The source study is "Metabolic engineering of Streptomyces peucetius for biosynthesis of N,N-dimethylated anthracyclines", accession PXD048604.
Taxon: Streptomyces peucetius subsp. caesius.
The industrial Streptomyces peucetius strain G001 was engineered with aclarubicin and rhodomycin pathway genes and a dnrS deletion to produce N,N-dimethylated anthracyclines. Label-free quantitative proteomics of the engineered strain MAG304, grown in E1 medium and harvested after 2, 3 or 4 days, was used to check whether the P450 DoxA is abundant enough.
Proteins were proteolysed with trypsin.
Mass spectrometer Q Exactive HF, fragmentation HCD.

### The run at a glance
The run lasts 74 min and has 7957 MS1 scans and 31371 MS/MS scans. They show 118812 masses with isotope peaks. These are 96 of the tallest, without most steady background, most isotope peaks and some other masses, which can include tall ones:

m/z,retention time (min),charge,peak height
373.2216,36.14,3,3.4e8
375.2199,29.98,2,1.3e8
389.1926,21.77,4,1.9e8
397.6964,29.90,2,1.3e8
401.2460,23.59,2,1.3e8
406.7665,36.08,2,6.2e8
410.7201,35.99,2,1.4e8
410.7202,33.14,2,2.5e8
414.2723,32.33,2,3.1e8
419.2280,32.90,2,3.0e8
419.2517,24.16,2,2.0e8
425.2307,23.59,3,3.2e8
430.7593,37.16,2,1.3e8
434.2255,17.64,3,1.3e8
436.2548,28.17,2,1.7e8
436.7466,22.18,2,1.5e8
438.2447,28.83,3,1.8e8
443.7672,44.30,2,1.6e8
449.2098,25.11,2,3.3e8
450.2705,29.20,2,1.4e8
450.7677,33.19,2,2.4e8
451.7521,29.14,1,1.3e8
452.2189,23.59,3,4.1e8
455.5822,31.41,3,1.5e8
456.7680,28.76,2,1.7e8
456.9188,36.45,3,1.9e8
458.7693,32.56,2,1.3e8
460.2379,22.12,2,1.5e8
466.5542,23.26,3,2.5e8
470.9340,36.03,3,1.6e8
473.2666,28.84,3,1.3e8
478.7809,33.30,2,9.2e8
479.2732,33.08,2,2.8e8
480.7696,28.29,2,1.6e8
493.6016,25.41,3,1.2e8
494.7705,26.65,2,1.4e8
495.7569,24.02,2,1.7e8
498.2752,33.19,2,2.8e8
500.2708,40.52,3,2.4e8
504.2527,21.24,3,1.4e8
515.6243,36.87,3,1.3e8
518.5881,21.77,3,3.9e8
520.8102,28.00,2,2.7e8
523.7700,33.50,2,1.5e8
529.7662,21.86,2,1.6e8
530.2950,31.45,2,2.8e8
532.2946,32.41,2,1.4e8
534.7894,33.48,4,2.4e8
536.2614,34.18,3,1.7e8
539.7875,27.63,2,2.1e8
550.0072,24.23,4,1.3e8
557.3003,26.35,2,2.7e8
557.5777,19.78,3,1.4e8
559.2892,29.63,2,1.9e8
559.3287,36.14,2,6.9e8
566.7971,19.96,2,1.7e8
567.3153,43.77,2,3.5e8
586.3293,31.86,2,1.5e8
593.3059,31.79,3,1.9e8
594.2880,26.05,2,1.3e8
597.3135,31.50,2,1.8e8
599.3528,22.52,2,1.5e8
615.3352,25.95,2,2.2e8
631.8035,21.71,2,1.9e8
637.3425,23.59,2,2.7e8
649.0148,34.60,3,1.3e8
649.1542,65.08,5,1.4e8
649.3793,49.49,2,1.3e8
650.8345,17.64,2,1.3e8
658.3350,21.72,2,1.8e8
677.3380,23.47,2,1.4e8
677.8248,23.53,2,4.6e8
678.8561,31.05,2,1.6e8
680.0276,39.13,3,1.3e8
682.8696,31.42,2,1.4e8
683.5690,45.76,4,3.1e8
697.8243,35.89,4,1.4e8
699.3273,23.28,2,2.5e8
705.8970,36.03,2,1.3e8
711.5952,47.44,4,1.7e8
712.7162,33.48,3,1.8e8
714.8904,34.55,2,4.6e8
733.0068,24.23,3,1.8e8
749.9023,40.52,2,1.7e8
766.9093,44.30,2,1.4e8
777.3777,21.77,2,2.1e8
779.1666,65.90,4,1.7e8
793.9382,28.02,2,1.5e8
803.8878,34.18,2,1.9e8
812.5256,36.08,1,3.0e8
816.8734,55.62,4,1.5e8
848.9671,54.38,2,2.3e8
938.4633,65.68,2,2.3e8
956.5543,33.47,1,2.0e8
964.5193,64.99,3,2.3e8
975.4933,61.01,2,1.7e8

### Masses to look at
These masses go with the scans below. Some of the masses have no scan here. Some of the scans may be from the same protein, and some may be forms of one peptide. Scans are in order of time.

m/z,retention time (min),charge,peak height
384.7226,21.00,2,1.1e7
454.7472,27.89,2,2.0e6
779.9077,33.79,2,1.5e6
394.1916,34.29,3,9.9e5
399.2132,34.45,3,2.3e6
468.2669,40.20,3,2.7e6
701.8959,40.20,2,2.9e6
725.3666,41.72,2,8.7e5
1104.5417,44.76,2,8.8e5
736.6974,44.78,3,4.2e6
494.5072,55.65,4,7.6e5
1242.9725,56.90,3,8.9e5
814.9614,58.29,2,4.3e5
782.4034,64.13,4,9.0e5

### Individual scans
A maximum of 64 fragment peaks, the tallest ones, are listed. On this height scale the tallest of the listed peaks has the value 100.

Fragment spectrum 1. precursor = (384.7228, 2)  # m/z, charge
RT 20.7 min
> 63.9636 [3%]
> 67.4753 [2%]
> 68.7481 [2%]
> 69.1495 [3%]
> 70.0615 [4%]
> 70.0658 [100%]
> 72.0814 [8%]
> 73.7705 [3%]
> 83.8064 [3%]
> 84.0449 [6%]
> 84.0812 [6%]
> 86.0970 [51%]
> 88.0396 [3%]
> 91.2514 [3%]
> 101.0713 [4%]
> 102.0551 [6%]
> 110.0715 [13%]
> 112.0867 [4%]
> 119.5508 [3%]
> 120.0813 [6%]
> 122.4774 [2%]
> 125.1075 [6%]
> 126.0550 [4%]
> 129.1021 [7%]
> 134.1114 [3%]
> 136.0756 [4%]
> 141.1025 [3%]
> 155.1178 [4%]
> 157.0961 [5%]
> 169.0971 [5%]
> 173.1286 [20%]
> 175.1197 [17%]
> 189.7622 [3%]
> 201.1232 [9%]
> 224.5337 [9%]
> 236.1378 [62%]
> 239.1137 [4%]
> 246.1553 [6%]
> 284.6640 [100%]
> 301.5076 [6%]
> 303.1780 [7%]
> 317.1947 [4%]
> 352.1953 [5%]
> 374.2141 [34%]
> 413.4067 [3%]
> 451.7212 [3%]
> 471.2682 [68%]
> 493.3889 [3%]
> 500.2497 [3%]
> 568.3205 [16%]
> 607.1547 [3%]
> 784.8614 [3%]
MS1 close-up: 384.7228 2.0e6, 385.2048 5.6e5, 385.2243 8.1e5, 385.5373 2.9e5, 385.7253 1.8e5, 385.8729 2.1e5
Plausible peptides: {"LSPPAAGR": "medium, 80%"}
Fragment assignments: 70.07 -> P immonium | 284.66 -> y(6) 2+ | 471.27 -> y(5) | 236.14 -> y(5) 2+ | 86.10 -> L/I immonium | 374.21 -> y(4) | 173.13 -> a(2) | 175.12 -> y(1) | 568.32 -> y(6) | 201.12 -> b(2) | 303.18 -> y(3) | 169.10 -> internal PA | 112.09 -> R-NH3 immonium | 141.10 -> internal PA-CO

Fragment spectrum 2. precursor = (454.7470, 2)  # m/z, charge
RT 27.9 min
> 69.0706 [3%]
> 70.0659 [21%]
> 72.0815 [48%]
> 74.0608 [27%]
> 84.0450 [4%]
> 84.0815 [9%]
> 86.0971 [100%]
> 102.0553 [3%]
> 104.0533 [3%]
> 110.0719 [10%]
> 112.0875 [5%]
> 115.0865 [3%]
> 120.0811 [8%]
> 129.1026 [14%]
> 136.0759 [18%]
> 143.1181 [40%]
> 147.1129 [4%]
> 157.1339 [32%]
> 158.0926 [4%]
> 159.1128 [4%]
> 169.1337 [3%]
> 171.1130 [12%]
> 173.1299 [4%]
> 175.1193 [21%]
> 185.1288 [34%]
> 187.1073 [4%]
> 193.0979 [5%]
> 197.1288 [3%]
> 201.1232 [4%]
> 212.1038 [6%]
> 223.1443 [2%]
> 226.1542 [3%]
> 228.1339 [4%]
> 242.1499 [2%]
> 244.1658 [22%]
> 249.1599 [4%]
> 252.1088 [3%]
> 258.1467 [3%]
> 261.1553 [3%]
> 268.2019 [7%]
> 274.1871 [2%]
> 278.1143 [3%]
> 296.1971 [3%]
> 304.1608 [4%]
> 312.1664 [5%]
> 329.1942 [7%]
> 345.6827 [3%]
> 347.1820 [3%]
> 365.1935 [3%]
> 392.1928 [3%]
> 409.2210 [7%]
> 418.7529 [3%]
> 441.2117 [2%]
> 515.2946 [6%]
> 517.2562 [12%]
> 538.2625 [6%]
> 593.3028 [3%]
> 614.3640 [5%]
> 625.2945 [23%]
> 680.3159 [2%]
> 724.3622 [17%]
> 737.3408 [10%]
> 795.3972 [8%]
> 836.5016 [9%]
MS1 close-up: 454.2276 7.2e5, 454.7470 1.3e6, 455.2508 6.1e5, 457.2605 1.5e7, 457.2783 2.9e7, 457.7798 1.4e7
Plausible peptides: {"IAVSEYAR": "high, 99%"}
From: Glycosyltransferase family 4 protein (OGH68_06270, A0ABY6I298)
Fragment assignments: 86.10 -> L/I immonium | 72.08 -> V immonium | 185.13 -> b(2) | 157.13 -> a(2) | 625.29 -> y(5) | 175.12 -> y(1) | 136.08 -> Y immonium | 724.36 -> y(6) | 795.40 -> y(7) | 409.22 -> y(3) | 538.26 -> y(4) | 112.09 -> R-NH3 immonium | 187.11 -> internal VS | 158.09 -> y(1)-NH3 | 84.05 -> E-H2O immonium | 159.11 -> internal VS-CO | 102.06 -> E immonium | 258.15 -> internal AVS | 392.19 -> y(3)-NH3
Likely also present: AVGYGMPGR [z=2] - 171.11 -> b(2) | 228.13 -> b(3) | 329.19 -> y(3) | 517.26 -> y(5) | 680.32 -> y(6) | 737.34 -> y(7)

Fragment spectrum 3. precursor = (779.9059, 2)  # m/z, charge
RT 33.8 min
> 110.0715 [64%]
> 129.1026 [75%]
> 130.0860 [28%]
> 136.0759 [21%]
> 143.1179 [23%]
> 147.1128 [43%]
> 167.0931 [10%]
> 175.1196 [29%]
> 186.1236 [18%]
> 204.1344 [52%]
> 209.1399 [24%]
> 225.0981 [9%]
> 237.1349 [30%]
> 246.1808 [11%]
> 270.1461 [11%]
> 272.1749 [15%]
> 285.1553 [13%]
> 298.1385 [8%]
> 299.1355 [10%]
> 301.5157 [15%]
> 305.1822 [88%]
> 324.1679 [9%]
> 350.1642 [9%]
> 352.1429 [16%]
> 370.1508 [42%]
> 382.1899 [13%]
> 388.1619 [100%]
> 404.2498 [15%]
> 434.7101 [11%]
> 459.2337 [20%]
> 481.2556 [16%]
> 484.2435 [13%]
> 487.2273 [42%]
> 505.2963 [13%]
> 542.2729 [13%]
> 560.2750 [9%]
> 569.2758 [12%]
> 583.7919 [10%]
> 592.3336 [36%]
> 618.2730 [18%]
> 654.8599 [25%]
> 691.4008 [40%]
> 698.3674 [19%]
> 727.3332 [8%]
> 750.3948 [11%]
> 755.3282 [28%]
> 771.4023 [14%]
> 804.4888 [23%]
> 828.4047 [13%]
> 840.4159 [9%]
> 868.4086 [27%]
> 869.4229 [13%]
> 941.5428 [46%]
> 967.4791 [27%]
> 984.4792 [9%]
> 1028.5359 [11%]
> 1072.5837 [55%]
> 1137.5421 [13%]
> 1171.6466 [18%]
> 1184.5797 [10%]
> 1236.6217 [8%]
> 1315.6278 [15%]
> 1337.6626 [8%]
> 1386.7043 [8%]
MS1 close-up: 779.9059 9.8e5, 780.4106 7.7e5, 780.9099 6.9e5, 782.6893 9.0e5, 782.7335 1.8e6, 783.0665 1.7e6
Plausible peptides: {"YSHVMHIVSTVTGK": "high, 99%"}
From: Anthranilate synthase component 1 (trpE, A0ABY6I3N7)
Fragment assignments: 388.16 -> b(3) | 305.18 -> y(3) | 129.10 -> y(1)-H2O | 110.07 -> H immonium | 1072.58 -> y(10) | 204.13 -> y(2) | 941.54 -> y(9) | 147.11 -> y(1) | 370.15 -> b(3)-H2O | 487.23 -> b(4) | 691.40 -> y(7) | 592.33 -> y(6) | 237.13 -> internal HV | 130.09 -> y(1)-NH3 | 755.33 -> b(6) | 967.48 -> b(8) | 868.41 -> b(7) | 654.86 -> y(12) 2+ | 209.14 -> internal HV-CO | 804.49 -> y(8) | 136.08 -> Y immonium | 459.23 -> a(4) | 698.37 -> y(13) 2+ | 186.12 -> y(2)-H2O | 1171.65 -> y(11) | 618.27 -> b(5) | 481.26 -> internal VMHI | 404.25 -> y(4) | 771.40 -> p-NH3 2+ | 505.30 -> y(5) | 1137.54 -> b(10)-H2O | 382.19 -> internal MHI | 484.24 -> b(8) 2+ | 569.28 -> b(10)-H2O 2+ | 434.71 -> b(7) 2+ | 324.17 -> internal SHV | 840.42 -> a(7) | 225.10 -> internal SH | 1236.62 -> b(11)-H2O | 727.33 -> a(6) | 1337.66 -> b(12)-H2O

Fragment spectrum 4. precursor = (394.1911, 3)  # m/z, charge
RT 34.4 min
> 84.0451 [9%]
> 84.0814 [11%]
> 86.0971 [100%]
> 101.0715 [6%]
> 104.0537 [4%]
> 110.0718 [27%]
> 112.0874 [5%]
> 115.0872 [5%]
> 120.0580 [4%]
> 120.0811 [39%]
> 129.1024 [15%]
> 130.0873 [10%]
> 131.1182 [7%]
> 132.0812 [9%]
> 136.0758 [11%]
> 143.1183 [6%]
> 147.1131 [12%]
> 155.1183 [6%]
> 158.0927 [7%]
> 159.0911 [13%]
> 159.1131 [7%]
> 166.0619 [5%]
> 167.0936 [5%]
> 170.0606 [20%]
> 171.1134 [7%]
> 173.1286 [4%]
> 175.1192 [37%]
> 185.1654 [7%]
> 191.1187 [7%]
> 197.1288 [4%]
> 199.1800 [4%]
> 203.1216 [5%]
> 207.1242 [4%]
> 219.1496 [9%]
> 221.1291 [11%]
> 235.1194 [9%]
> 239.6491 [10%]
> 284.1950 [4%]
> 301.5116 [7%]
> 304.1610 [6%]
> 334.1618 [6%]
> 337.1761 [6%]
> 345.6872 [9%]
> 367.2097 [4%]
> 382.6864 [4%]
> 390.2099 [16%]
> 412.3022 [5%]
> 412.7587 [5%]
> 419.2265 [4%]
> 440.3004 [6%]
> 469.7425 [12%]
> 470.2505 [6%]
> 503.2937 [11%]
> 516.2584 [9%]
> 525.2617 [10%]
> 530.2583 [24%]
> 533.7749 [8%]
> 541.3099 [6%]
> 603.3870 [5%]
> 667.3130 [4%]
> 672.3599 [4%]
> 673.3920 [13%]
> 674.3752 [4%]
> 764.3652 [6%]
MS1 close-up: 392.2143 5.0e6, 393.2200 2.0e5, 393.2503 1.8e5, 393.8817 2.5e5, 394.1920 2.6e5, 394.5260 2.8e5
Plausible peptides: {"WVMPHPEER": "high, 99%"}
Fragment assignments: 175.12 -> y(1) | 110.07 -> H immonium | 530.26 -> y(4) | 159.09 -> W immonium | 84.05 -> E-H2O immonium | 158.09 -> y(1)-NH3 | 304.16 -> y(2) | 334.16 -> y(5) 2+ | 764.37 -> y(6) | 112.09 -> R-NH3 immonium | 667.31 -> y(5) | 104.05 -> M immonium | 382.69 -> y(6) 2+

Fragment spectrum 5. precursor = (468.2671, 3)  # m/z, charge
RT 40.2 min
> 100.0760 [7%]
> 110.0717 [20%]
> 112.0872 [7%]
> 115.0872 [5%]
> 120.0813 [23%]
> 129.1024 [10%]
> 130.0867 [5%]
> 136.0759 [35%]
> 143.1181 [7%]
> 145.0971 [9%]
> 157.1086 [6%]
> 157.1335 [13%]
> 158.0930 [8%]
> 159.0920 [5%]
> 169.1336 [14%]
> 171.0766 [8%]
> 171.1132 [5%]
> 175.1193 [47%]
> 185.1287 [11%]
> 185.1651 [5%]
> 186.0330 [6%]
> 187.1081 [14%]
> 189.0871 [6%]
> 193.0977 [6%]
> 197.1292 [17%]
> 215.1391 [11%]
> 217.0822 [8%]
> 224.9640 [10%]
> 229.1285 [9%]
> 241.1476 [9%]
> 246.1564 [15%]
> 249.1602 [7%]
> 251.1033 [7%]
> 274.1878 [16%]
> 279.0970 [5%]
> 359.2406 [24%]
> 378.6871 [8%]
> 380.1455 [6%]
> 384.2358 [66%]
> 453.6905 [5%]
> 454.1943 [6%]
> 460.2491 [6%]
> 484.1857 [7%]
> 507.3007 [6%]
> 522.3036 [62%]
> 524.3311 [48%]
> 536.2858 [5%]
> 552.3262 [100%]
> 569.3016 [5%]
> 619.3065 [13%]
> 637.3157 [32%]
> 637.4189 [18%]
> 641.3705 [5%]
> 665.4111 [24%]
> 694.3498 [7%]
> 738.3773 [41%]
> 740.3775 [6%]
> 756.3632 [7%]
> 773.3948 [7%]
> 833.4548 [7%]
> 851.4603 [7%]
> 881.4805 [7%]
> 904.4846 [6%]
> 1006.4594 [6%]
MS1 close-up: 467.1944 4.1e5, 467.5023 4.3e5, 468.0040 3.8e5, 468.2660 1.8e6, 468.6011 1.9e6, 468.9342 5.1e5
Plausible peptides: {"RVAGPALTDYIAR": "high, 99%"}
Fragment assignments: 552.33 -> b(6) | 384.24 -> b(4) | 522.30 -> y(4) | 524.33 -> a(6) | 175.12 -> y(1) | 738.38 -> y(6) | 136.08 -> Y immonium | 359.24 -> y(3) | 665.41 -> b(7) | 637.42 -> a(7) | 197.13 -> internal LT-H2O | 246.16 -> y(2) | 157.13 -> internal AL-CO | 185.13 -> internal AL | 215.14 -> internal LT | 229.13 -> y(2)-NH3 | 241.15 -> b(5) 2+ | 217.08 -> internal TD | 158.09 -> y(1)-NH3 | 851.46 -> y(7) | 112.09 -> R-NH3 immonium | 833.45 -> y(7)-H2O | 143.12 -> internal VA-CO | 251.10 -> internal DY-CO | 881.48 -> b(9) | 904.48 -> y(8)-H2O | 380.15 -> internal TDY | 189.09 -> internal TD-CO | 157.11 -> y(1)-H2O | 171.11 -> internal VA | 279.10 -> internal DY

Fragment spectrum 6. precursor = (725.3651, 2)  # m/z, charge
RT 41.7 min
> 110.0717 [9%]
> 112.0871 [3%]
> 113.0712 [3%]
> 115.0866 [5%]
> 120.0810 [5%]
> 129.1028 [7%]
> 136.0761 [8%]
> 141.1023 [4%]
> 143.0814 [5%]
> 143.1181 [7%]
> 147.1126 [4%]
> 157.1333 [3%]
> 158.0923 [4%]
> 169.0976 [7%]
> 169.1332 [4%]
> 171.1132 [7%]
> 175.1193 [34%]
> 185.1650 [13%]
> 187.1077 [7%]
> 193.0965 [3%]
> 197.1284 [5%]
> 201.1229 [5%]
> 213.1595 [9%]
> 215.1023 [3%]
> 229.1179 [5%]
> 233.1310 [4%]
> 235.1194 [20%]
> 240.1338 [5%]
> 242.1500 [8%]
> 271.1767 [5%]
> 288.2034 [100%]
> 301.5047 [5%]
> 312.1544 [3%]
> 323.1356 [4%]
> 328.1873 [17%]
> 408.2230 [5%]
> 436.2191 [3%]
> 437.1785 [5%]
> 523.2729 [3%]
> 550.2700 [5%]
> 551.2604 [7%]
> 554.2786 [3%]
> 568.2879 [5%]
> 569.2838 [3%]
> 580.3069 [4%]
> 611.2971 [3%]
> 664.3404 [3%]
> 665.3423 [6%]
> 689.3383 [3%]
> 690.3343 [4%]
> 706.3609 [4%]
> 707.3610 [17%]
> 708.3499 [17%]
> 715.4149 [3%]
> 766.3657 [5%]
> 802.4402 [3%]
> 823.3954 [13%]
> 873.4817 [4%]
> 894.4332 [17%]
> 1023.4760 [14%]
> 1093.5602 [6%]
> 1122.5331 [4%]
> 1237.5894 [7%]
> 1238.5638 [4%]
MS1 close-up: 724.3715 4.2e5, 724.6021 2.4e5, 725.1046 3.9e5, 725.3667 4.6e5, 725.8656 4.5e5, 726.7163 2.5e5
Plausible peptides: {"VLDVEAGGEYEIR": "high, 99%"}
Fragment assignments: 288.20 -> y(2) | 175.12 -> y(1) | 328.19 -> b(3) | 894.43 -> y(8) | 1023.48 -> y(9) | 185.17 -> a(2) | 823.40 -> y(7) | 213.16 -> b(2) | 136.08 -> Y immonium | 187.11 -> internal DV-CO | 271.18 -> y(2)-NH3 | 201.12 -> internal LD-CO | 229.12 -> internal LD | 158.09 -> y(1)-NH3 | 580.31 -> y(4) | 112.09 -> R-NH3 immonium | 215.10 -> internal DV

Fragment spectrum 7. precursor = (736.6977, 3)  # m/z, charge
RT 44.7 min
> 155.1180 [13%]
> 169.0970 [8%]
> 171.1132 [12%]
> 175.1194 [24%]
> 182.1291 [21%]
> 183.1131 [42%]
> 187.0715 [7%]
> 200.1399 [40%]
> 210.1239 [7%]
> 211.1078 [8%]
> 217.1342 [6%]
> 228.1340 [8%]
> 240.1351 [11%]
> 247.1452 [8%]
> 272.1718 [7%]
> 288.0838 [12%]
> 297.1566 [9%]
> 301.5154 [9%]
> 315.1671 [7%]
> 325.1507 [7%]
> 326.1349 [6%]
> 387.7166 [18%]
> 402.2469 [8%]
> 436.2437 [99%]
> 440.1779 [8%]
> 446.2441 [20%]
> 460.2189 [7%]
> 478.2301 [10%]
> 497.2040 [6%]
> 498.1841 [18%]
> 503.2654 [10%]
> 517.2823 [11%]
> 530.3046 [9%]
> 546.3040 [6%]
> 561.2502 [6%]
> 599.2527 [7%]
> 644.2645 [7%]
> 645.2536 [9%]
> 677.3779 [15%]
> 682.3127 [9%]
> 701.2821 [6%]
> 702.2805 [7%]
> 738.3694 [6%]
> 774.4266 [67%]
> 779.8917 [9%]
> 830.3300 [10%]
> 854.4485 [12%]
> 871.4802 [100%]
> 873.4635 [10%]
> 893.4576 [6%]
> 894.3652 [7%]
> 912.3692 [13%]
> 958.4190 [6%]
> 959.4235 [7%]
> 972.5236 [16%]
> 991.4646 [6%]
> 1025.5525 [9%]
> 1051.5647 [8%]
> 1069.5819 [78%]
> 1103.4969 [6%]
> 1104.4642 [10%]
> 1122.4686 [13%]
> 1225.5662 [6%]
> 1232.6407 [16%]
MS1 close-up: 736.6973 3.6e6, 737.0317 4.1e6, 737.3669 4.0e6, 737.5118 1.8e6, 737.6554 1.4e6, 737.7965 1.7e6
Plausible peptides: {"QVDDGFGEKYPTPPFQQVR": "high, 99%"}
Fragment assignments: 871.48 -> y(7) | 436.24 -> y(7) 2+ | 1069.58 -> y(9) | 774.43 -> y(6) | 200.14 -> a(2) | 175.12 -> y(1) | 498.18 -> b(5)-NH3 | 387.72 -> y(6) 2+ | 972.52 -> y(8) | 1232.64 -> y(10) | 677.38 -> y(5) | 1122.47 -> b(10)-NH3 | 854.45 -> y(7)-NH3 | 288.08 -> internal DDG | 478.23 -> internal GEKY | 503.27 -> internal FQQV | 830.33 -> b(8)-H2O | 530.30 -> y(4) | 645.25 -> b(6)-NH3 | 211.11 -> b(2)-NH3 | 440.18 -> b(4)-H2O | 1051.56 -> y(9)-H2O | 228.13 -> b(2) | 402.25 -> y(3) | 325.15 -> b(3)-H2O | 187.07 -> internal GE | 315.17 -> a(3) | 702.28 -> b(7)-NH3 | 644.26 -> b(6)-H2O | 959.42 -> b(9)-H2O 13C | 210.12 -> b(2)-H2O | 958.42 -> b(9)-H2O | 497.20 -> b(5)-H2O | 326.13 -> b(3)-NH3 | 561.25 -> b(10)-H2O 2+

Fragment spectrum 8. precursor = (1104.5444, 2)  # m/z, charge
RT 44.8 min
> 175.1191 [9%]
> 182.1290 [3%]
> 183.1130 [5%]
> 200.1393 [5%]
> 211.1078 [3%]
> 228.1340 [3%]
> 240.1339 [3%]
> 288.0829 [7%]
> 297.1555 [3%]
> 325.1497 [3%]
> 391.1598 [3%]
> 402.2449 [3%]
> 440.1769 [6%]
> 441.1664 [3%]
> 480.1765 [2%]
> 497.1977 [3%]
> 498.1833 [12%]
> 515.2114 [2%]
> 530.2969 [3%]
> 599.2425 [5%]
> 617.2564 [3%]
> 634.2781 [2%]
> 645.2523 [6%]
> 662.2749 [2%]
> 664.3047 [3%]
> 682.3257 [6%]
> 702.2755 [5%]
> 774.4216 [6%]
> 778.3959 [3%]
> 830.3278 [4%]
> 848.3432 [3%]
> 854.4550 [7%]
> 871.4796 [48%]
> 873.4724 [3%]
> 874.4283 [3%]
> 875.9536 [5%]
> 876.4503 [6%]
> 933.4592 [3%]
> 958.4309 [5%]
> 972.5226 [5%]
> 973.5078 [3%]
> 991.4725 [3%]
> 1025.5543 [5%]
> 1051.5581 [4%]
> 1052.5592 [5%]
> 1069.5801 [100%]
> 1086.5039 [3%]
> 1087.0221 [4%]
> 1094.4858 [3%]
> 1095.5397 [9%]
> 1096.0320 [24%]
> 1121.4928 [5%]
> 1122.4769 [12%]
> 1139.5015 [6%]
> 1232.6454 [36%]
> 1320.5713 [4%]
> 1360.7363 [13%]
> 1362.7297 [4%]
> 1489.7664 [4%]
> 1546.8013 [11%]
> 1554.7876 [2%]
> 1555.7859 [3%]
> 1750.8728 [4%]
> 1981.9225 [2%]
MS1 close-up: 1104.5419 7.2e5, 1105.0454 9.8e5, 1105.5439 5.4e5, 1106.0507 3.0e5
The same neutral mass as scan 7, in a different charge state and at about the same time. The peaks in common include that scan's y(1), y(3), y(4), y(6), y(7), y(8), y(9) and y(10).
Plausible peptides: {"QVDDGFGEKYPTPPFQQVR": "high, 99%"}
Fragment assignments: 1069.58 -> y(9) | 871.48 -> y(7) | 1232.65 -> y(10) | 1096.03 -> p-NH3 2+ | 1360.74 -> y(11) | 1122.48 -> b(10)-NH3 | 498.18 -> b(5)-NH3 | 1546.80 -> y(13) | 1095.54 -> p-H2O 2+ | 175.12 -> y(1) | 854.46 -> y(7)-NH3 | 288.08 -> internal DDG | 876.45 -> y(15) 2+ 13C | 1139.50 -> b(10) | 440.18 -> b(4)-H2O | 774.42 -> y(6) | 645.25 -> b(6)-NH3 | 972.52 -> y(8) | 958.43 -> b(9)-H2O | 702.28 -> b(7)-NH3 | 200.14 -> a(2) | 1121.49 -> b(10)-H2O | 1052.56 -> y(9)-NH3 | 875.95 -> y(15) 2+ | 1051.56 -> y(9)-H2O | 1489.77 -> y(12) | 1320.57 -> b(12)-NH3 | 830.33 -> b(8)-H2O | 1750.87 -> y(15) | 402.24 -> y(3) | 391.16 -> internal GFGE | 211.11 -> b(2)-NH3 | 933.46 -> y(16) 2+ | 497.20 -> b(5)-H2O | 530.30 -> y(4) | 441.17 -> b(4)-NH3 | 325.15 -> b(3)-H2O | 848.34 -> b(8) | 228.13 -> b(2) | 515.21 -> b(5) | 662.27 -> b(6) | 634.28 -> a(6)

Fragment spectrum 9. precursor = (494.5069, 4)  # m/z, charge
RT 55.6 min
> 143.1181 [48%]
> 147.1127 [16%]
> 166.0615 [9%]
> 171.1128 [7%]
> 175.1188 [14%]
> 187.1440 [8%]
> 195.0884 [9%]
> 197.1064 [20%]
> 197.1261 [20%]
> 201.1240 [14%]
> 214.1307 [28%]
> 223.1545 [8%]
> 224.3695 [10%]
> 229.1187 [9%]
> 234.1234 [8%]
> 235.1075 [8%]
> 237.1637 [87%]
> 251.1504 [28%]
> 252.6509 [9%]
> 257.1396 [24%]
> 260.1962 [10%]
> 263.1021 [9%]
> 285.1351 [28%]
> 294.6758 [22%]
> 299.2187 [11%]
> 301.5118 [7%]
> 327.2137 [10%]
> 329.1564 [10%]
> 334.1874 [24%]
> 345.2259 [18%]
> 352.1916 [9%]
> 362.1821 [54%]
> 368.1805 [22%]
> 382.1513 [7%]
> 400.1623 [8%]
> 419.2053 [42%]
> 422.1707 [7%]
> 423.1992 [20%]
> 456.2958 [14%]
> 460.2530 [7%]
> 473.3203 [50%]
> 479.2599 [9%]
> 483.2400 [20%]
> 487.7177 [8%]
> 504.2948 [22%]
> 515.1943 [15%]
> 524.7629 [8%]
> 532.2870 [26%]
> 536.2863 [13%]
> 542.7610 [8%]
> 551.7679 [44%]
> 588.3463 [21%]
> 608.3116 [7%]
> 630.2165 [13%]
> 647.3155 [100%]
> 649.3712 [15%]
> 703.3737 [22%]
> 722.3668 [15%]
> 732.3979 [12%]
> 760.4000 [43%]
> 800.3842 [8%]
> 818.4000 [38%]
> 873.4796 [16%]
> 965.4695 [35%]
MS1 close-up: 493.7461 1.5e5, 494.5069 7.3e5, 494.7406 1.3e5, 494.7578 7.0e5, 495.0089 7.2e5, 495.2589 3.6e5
Plausible peptides: {"[-17.0265]-QIHGIDLLHFDDDGRIK": "high, 99%"}
Fragment assignments: 647.32 -> b(6) | 237.16 -> y(4) 2+ | 362.18 -> b(3) | 473.32 -> y(4) | 143.12 -> internal GI-CO | 551.77 -> y(9) 2+ | 760.40 -> b(7) | 419.21 -> b(4) | 818.40 -> y(7) | 965.47 -> y(8) | 214.13 -> internal GR | 251.15 -> internal IH | 285.14 -> internal HF | 532.29 -> b(5) | 257.14 -> internal HF-CO | 334.19 -> a(3) | 294.68 -> y(5) 2+ | 504.29 -> a(5) | 703.37 -> y(6) | 368.18 -> y(9) 3+ | 588.35 -> y(5) | 197.13 -> a(2) | 423.20 -> internal HGID | 483.24 -> y(8) 2+ | 147.11 -> y(1) | 873.48 -> b(8) | 722.37 -> y(12) 2+ | 201.12 -> internal ID-CO | 456.30 -> y(4)-NH3 | 327.21 -> internal GRI | 329.16 -> internal DGR | 260.20 -> y(2) | 352.19 -> y(6) 2+ | 263.10 -> internal FD | 479.26 -> internal DLLH | 195.09 -> internal HG | 229.12 -> internal ID | 542.76 -> y(9)-H2O 2+ | 223.15 -> internal IH-CO | 235.11 -> internal FD-CO | 800.38 -> y(7)-H2O | 400.16 -> internal HFD | 171.11 -> internal GI | 608.31 -> y(10) 2+

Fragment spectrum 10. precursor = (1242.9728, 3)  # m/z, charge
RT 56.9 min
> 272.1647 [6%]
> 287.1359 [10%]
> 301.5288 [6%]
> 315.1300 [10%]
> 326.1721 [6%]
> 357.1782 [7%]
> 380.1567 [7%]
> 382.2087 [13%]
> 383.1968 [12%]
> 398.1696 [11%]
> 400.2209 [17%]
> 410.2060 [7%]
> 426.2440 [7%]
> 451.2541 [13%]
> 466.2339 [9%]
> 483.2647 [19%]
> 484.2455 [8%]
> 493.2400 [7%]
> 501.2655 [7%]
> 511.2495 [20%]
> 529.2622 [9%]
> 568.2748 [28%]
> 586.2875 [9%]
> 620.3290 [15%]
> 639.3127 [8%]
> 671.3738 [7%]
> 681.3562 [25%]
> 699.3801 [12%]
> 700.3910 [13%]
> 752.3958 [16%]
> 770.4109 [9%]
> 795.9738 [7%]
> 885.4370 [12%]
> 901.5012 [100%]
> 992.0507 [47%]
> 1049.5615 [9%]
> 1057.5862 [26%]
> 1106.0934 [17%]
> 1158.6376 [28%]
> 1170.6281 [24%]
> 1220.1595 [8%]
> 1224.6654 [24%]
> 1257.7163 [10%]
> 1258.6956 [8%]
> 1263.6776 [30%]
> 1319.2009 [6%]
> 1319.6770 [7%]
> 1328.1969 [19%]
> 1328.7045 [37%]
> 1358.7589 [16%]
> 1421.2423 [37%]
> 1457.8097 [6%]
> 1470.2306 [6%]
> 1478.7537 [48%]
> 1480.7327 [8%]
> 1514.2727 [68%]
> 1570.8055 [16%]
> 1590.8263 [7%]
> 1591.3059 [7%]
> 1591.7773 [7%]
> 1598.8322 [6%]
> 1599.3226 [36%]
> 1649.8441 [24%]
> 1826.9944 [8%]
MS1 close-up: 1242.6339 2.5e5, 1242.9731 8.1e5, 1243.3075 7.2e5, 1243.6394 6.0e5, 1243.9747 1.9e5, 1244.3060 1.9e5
Plausible peptides: {"LGEGATGLADWESVELDRPGGGTVTVTGVPAIHGPGPR isolated at M+1": "high, 99%"}
Fragment assignments: 901.50 -> y(9) | 1514.27 -> y(30) 2+ | 1478.75 -> y(29) 2+ | 992.05 -> y(21) 2+ | 1328.70 -> y(27) 2+ 13C | 1421.24 -> y(28) 2+ | 1599.32 -> y(32) 2+ | 1263.68 -> y(26) 2+ | 1158.64 -> y(12) | 568.27 -> b(7)-H2O | 1057.59 -> y(11) | 681.36 -> b(8)-H2O | 1649.84 -> y(33) 2+ | 1170.63 -> y(24) 2+ | 511.25 -> b(6)-H2O | 1328.20 -> y(27) 2+ | 483.26 -> y(5) | 1106.09 -> y(23) 2+ | 1570.81 -> y(31) 2+ | 752.40 -> b(9)-H2O | 1358.76 -> y(14) | 620.33 -> y(6) | 451.25 -> y(9) 2+ | 885.44 -> b(10) | 315.13 -> internal GEGA | 1257.72 -> y(13) | 287.14 -> internal GATG | 1049.56 -> y(22) 2+ | 770.41 -> b(9) | 529.26 -> b(6) | 586.29 -> b(7) | 1220.16 -> y(25) 2+ | 1826.99 -> y(20) | 410.21 -> b(5)-H2O | 426.24 -> y(4) | 1319.68 -> y(27)-NH3 2+ | 671.37 -> y(14)-NH3 2+ | 501.27 -> a(6) | 1590.83 -> y(32)-NH3 2+ | 357.18 -> b(4) | 1319.20 -> y(27)-H2O 2+ | 1470.23 -> y(29)-NH3 2+ | 1457.81 -> y(15) | 272.16 -> a(3)

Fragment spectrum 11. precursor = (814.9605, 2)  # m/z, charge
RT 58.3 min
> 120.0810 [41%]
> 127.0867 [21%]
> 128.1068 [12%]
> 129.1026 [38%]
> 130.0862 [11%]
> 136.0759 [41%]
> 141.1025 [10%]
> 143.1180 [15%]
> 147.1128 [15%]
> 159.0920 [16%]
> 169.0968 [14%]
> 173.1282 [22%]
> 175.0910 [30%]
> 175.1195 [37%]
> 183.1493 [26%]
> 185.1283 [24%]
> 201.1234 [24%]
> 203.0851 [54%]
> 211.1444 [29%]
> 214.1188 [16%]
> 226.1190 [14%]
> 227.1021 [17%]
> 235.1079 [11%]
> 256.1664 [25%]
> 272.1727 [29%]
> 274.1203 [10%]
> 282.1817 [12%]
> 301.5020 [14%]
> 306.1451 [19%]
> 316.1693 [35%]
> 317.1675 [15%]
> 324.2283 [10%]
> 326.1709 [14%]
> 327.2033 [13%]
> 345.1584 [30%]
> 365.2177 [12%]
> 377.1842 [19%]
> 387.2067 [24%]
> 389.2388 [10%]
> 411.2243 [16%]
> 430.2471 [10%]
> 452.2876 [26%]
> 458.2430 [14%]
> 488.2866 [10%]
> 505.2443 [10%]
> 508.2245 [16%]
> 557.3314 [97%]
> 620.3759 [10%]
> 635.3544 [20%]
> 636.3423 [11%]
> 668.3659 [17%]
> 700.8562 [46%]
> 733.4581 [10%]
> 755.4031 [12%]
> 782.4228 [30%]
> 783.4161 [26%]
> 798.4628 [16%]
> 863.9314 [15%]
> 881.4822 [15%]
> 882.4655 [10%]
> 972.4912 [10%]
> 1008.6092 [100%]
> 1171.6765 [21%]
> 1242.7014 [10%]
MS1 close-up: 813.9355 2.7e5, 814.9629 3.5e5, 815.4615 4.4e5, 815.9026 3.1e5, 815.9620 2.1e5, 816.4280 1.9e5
Plausible peptides: {"AMIAAYPILQPALEK": "high, 99%"}
From: Glycosyltransferase family 4 protein (OGH68_06270, A0ABY6I298)
Fragment assignments: 1008.61 -> y(9) | 557.33 -> y(5) | 203.09 -> b(2) | 136.08 -> Y immonium | 129.10 -> y(1)-H2O | 316.17 -> b(3) | 175.09 -> a(2) | 452.29 -> internal PILQ | 256.17 -> internal IAA | 387.21 -> b(4) | 1171.68 -> y(10) | 306.15 -> internal AAY | 668.37 -> y(6)-NH3 | 411.22 -> internal PALE | 147.11 -> y(1) | 458.24 -> b(5) | 282.18 -> internal PAL | 130.09 -> y(1)-NH3 | 430.25 -> a(5) | 389.24 -> y(3) | 620.38 -> internal PILQPA | 1242.70 -> y(11) | 324.23 -> internal PIL

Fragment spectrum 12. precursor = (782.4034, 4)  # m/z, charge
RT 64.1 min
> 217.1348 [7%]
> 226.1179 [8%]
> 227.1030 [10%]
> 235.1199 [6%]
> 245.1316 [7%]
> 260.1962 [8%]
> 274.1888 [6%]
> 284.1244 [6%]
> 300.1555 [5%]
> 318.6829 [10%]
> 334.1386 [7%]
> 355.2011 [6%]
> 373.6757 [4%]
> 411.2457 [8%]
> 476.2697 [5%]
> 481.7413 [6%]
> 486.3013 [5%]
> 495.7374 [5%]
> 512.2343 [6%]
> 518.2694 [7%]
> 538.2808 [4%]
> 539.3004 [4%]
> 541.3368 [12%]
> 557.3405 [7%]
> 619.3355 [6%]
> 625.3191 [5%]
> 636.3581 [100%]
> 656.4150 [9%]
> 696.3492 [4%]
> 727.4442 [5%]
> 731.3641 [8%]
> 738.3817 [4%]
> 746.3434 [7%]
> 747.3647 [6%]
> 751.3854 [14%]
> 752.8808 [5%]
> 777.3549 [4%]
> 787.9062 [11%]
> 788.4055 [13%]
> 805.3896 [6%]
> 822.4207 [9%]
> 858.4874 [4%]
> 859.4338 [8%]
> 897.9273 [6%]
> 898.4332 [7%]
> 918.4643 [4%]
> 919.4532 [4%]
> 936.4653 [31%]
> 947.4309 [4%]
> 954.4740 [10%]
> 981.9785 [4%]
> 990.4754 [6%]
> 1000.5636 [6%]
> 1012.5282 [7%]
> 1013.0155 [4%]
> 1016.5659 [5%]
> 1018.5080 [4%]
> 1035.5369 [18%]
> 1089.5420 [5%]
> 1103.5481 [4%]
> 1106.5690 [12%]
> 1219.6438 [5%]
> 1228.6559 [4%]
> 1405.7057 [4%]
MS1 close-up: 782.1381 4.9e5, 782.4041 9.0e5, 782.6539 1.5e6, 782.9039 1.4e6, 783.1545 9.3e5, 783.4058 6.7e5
Plausible peptides: {"LPEGVEPHPFPVGFAFGELAVNADPQHVR": "high, 99%"}
Fragment assignments: 636.36 -> y(5) | 936.47 -> y(8) | 1035.54 -> y(9) | 751.39 -> y(6) | 788.41 -> b(15) 2+ 13C | 1106.57 -> y(10) | 787.91 -> b(15) 2+ | 954.47 -> b(18) 2+ | 318.68 -> y(5) 2+ | 227.10 -> internal PE | 822.42 -> y(7) | 859.43 -> b(8) | 226.12 -> internal PQ | 411.25 -> y(3) | 334.14 -> internal FGE | 1012.53 -> y(19) 2+ | 518.27 -> y(9) 2+ | 274.19 -> y(2) | 619.34 -> y(5)-NH3 | 235.12 -> internal PH | 284.12 -> internal PEG | 512.23 -> internal PEGVE | 805.39 -> y(7)-NH3 | 625.32 -> b(6) | 1089.54 -> y(10)-NH3 | 300.16 -> internal GEL | 1219.64 -> y(11) | 1103.55 -> b(10) | 1405.71 -> y(13) | 919.45 -> y(8)-NH3 | 539.30 -> y(4) | 1018.51 -> y(9)-NH3 | 918.46 -> y(8)-H2O

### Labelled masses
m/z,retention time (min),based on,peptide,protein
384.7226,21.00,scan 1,LSPPAAGR (uncertain),-
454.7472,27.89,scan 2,IAVSEYAR,Glycosyltransferase family 4 protein (A0ABY6I298)
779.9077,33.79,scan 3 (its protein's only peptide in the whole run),YSHVMHIVSTVTGK,trpE (rests on one peptide)
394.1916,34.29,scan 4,WVMPHPEER,-
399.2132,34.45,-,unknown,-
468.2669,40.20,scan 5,RVAGPALTDYIAR,-
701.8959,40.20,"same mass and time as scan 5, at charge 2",RVAGPALTDYIAR,-
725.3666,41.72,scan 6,VLDVEAGGEYEIR,-
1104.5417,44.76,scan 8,QVDDGFGEKYPTPPFQQVR,-
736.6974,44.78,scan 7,QVDDGFGEKYPTPPFQQVR,-
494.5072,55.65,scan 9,[-17.0265]-QIHGIDLLHFDDDGRIK,-
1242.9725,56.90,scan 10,LGEGATGLADWESVELDRPGGGTVTVTGVPAIHGPGPR isolated at M+1,-
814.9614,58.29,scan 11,AMIAAYPILQPALEK,Glycosyltransferase family 4 protein (A0ABY6I298)
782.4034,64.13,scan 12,LPEGVEPHPFPVGFAFGELAVNADPQHVR,-

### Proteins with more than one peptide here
- Scans 2 and 11: 2 peptides of Glycosyltransferase family 4 protein (OGH68_06270, A0ABY6I298). These scans cover residues 126-140 and 145-152 of its 387 residues.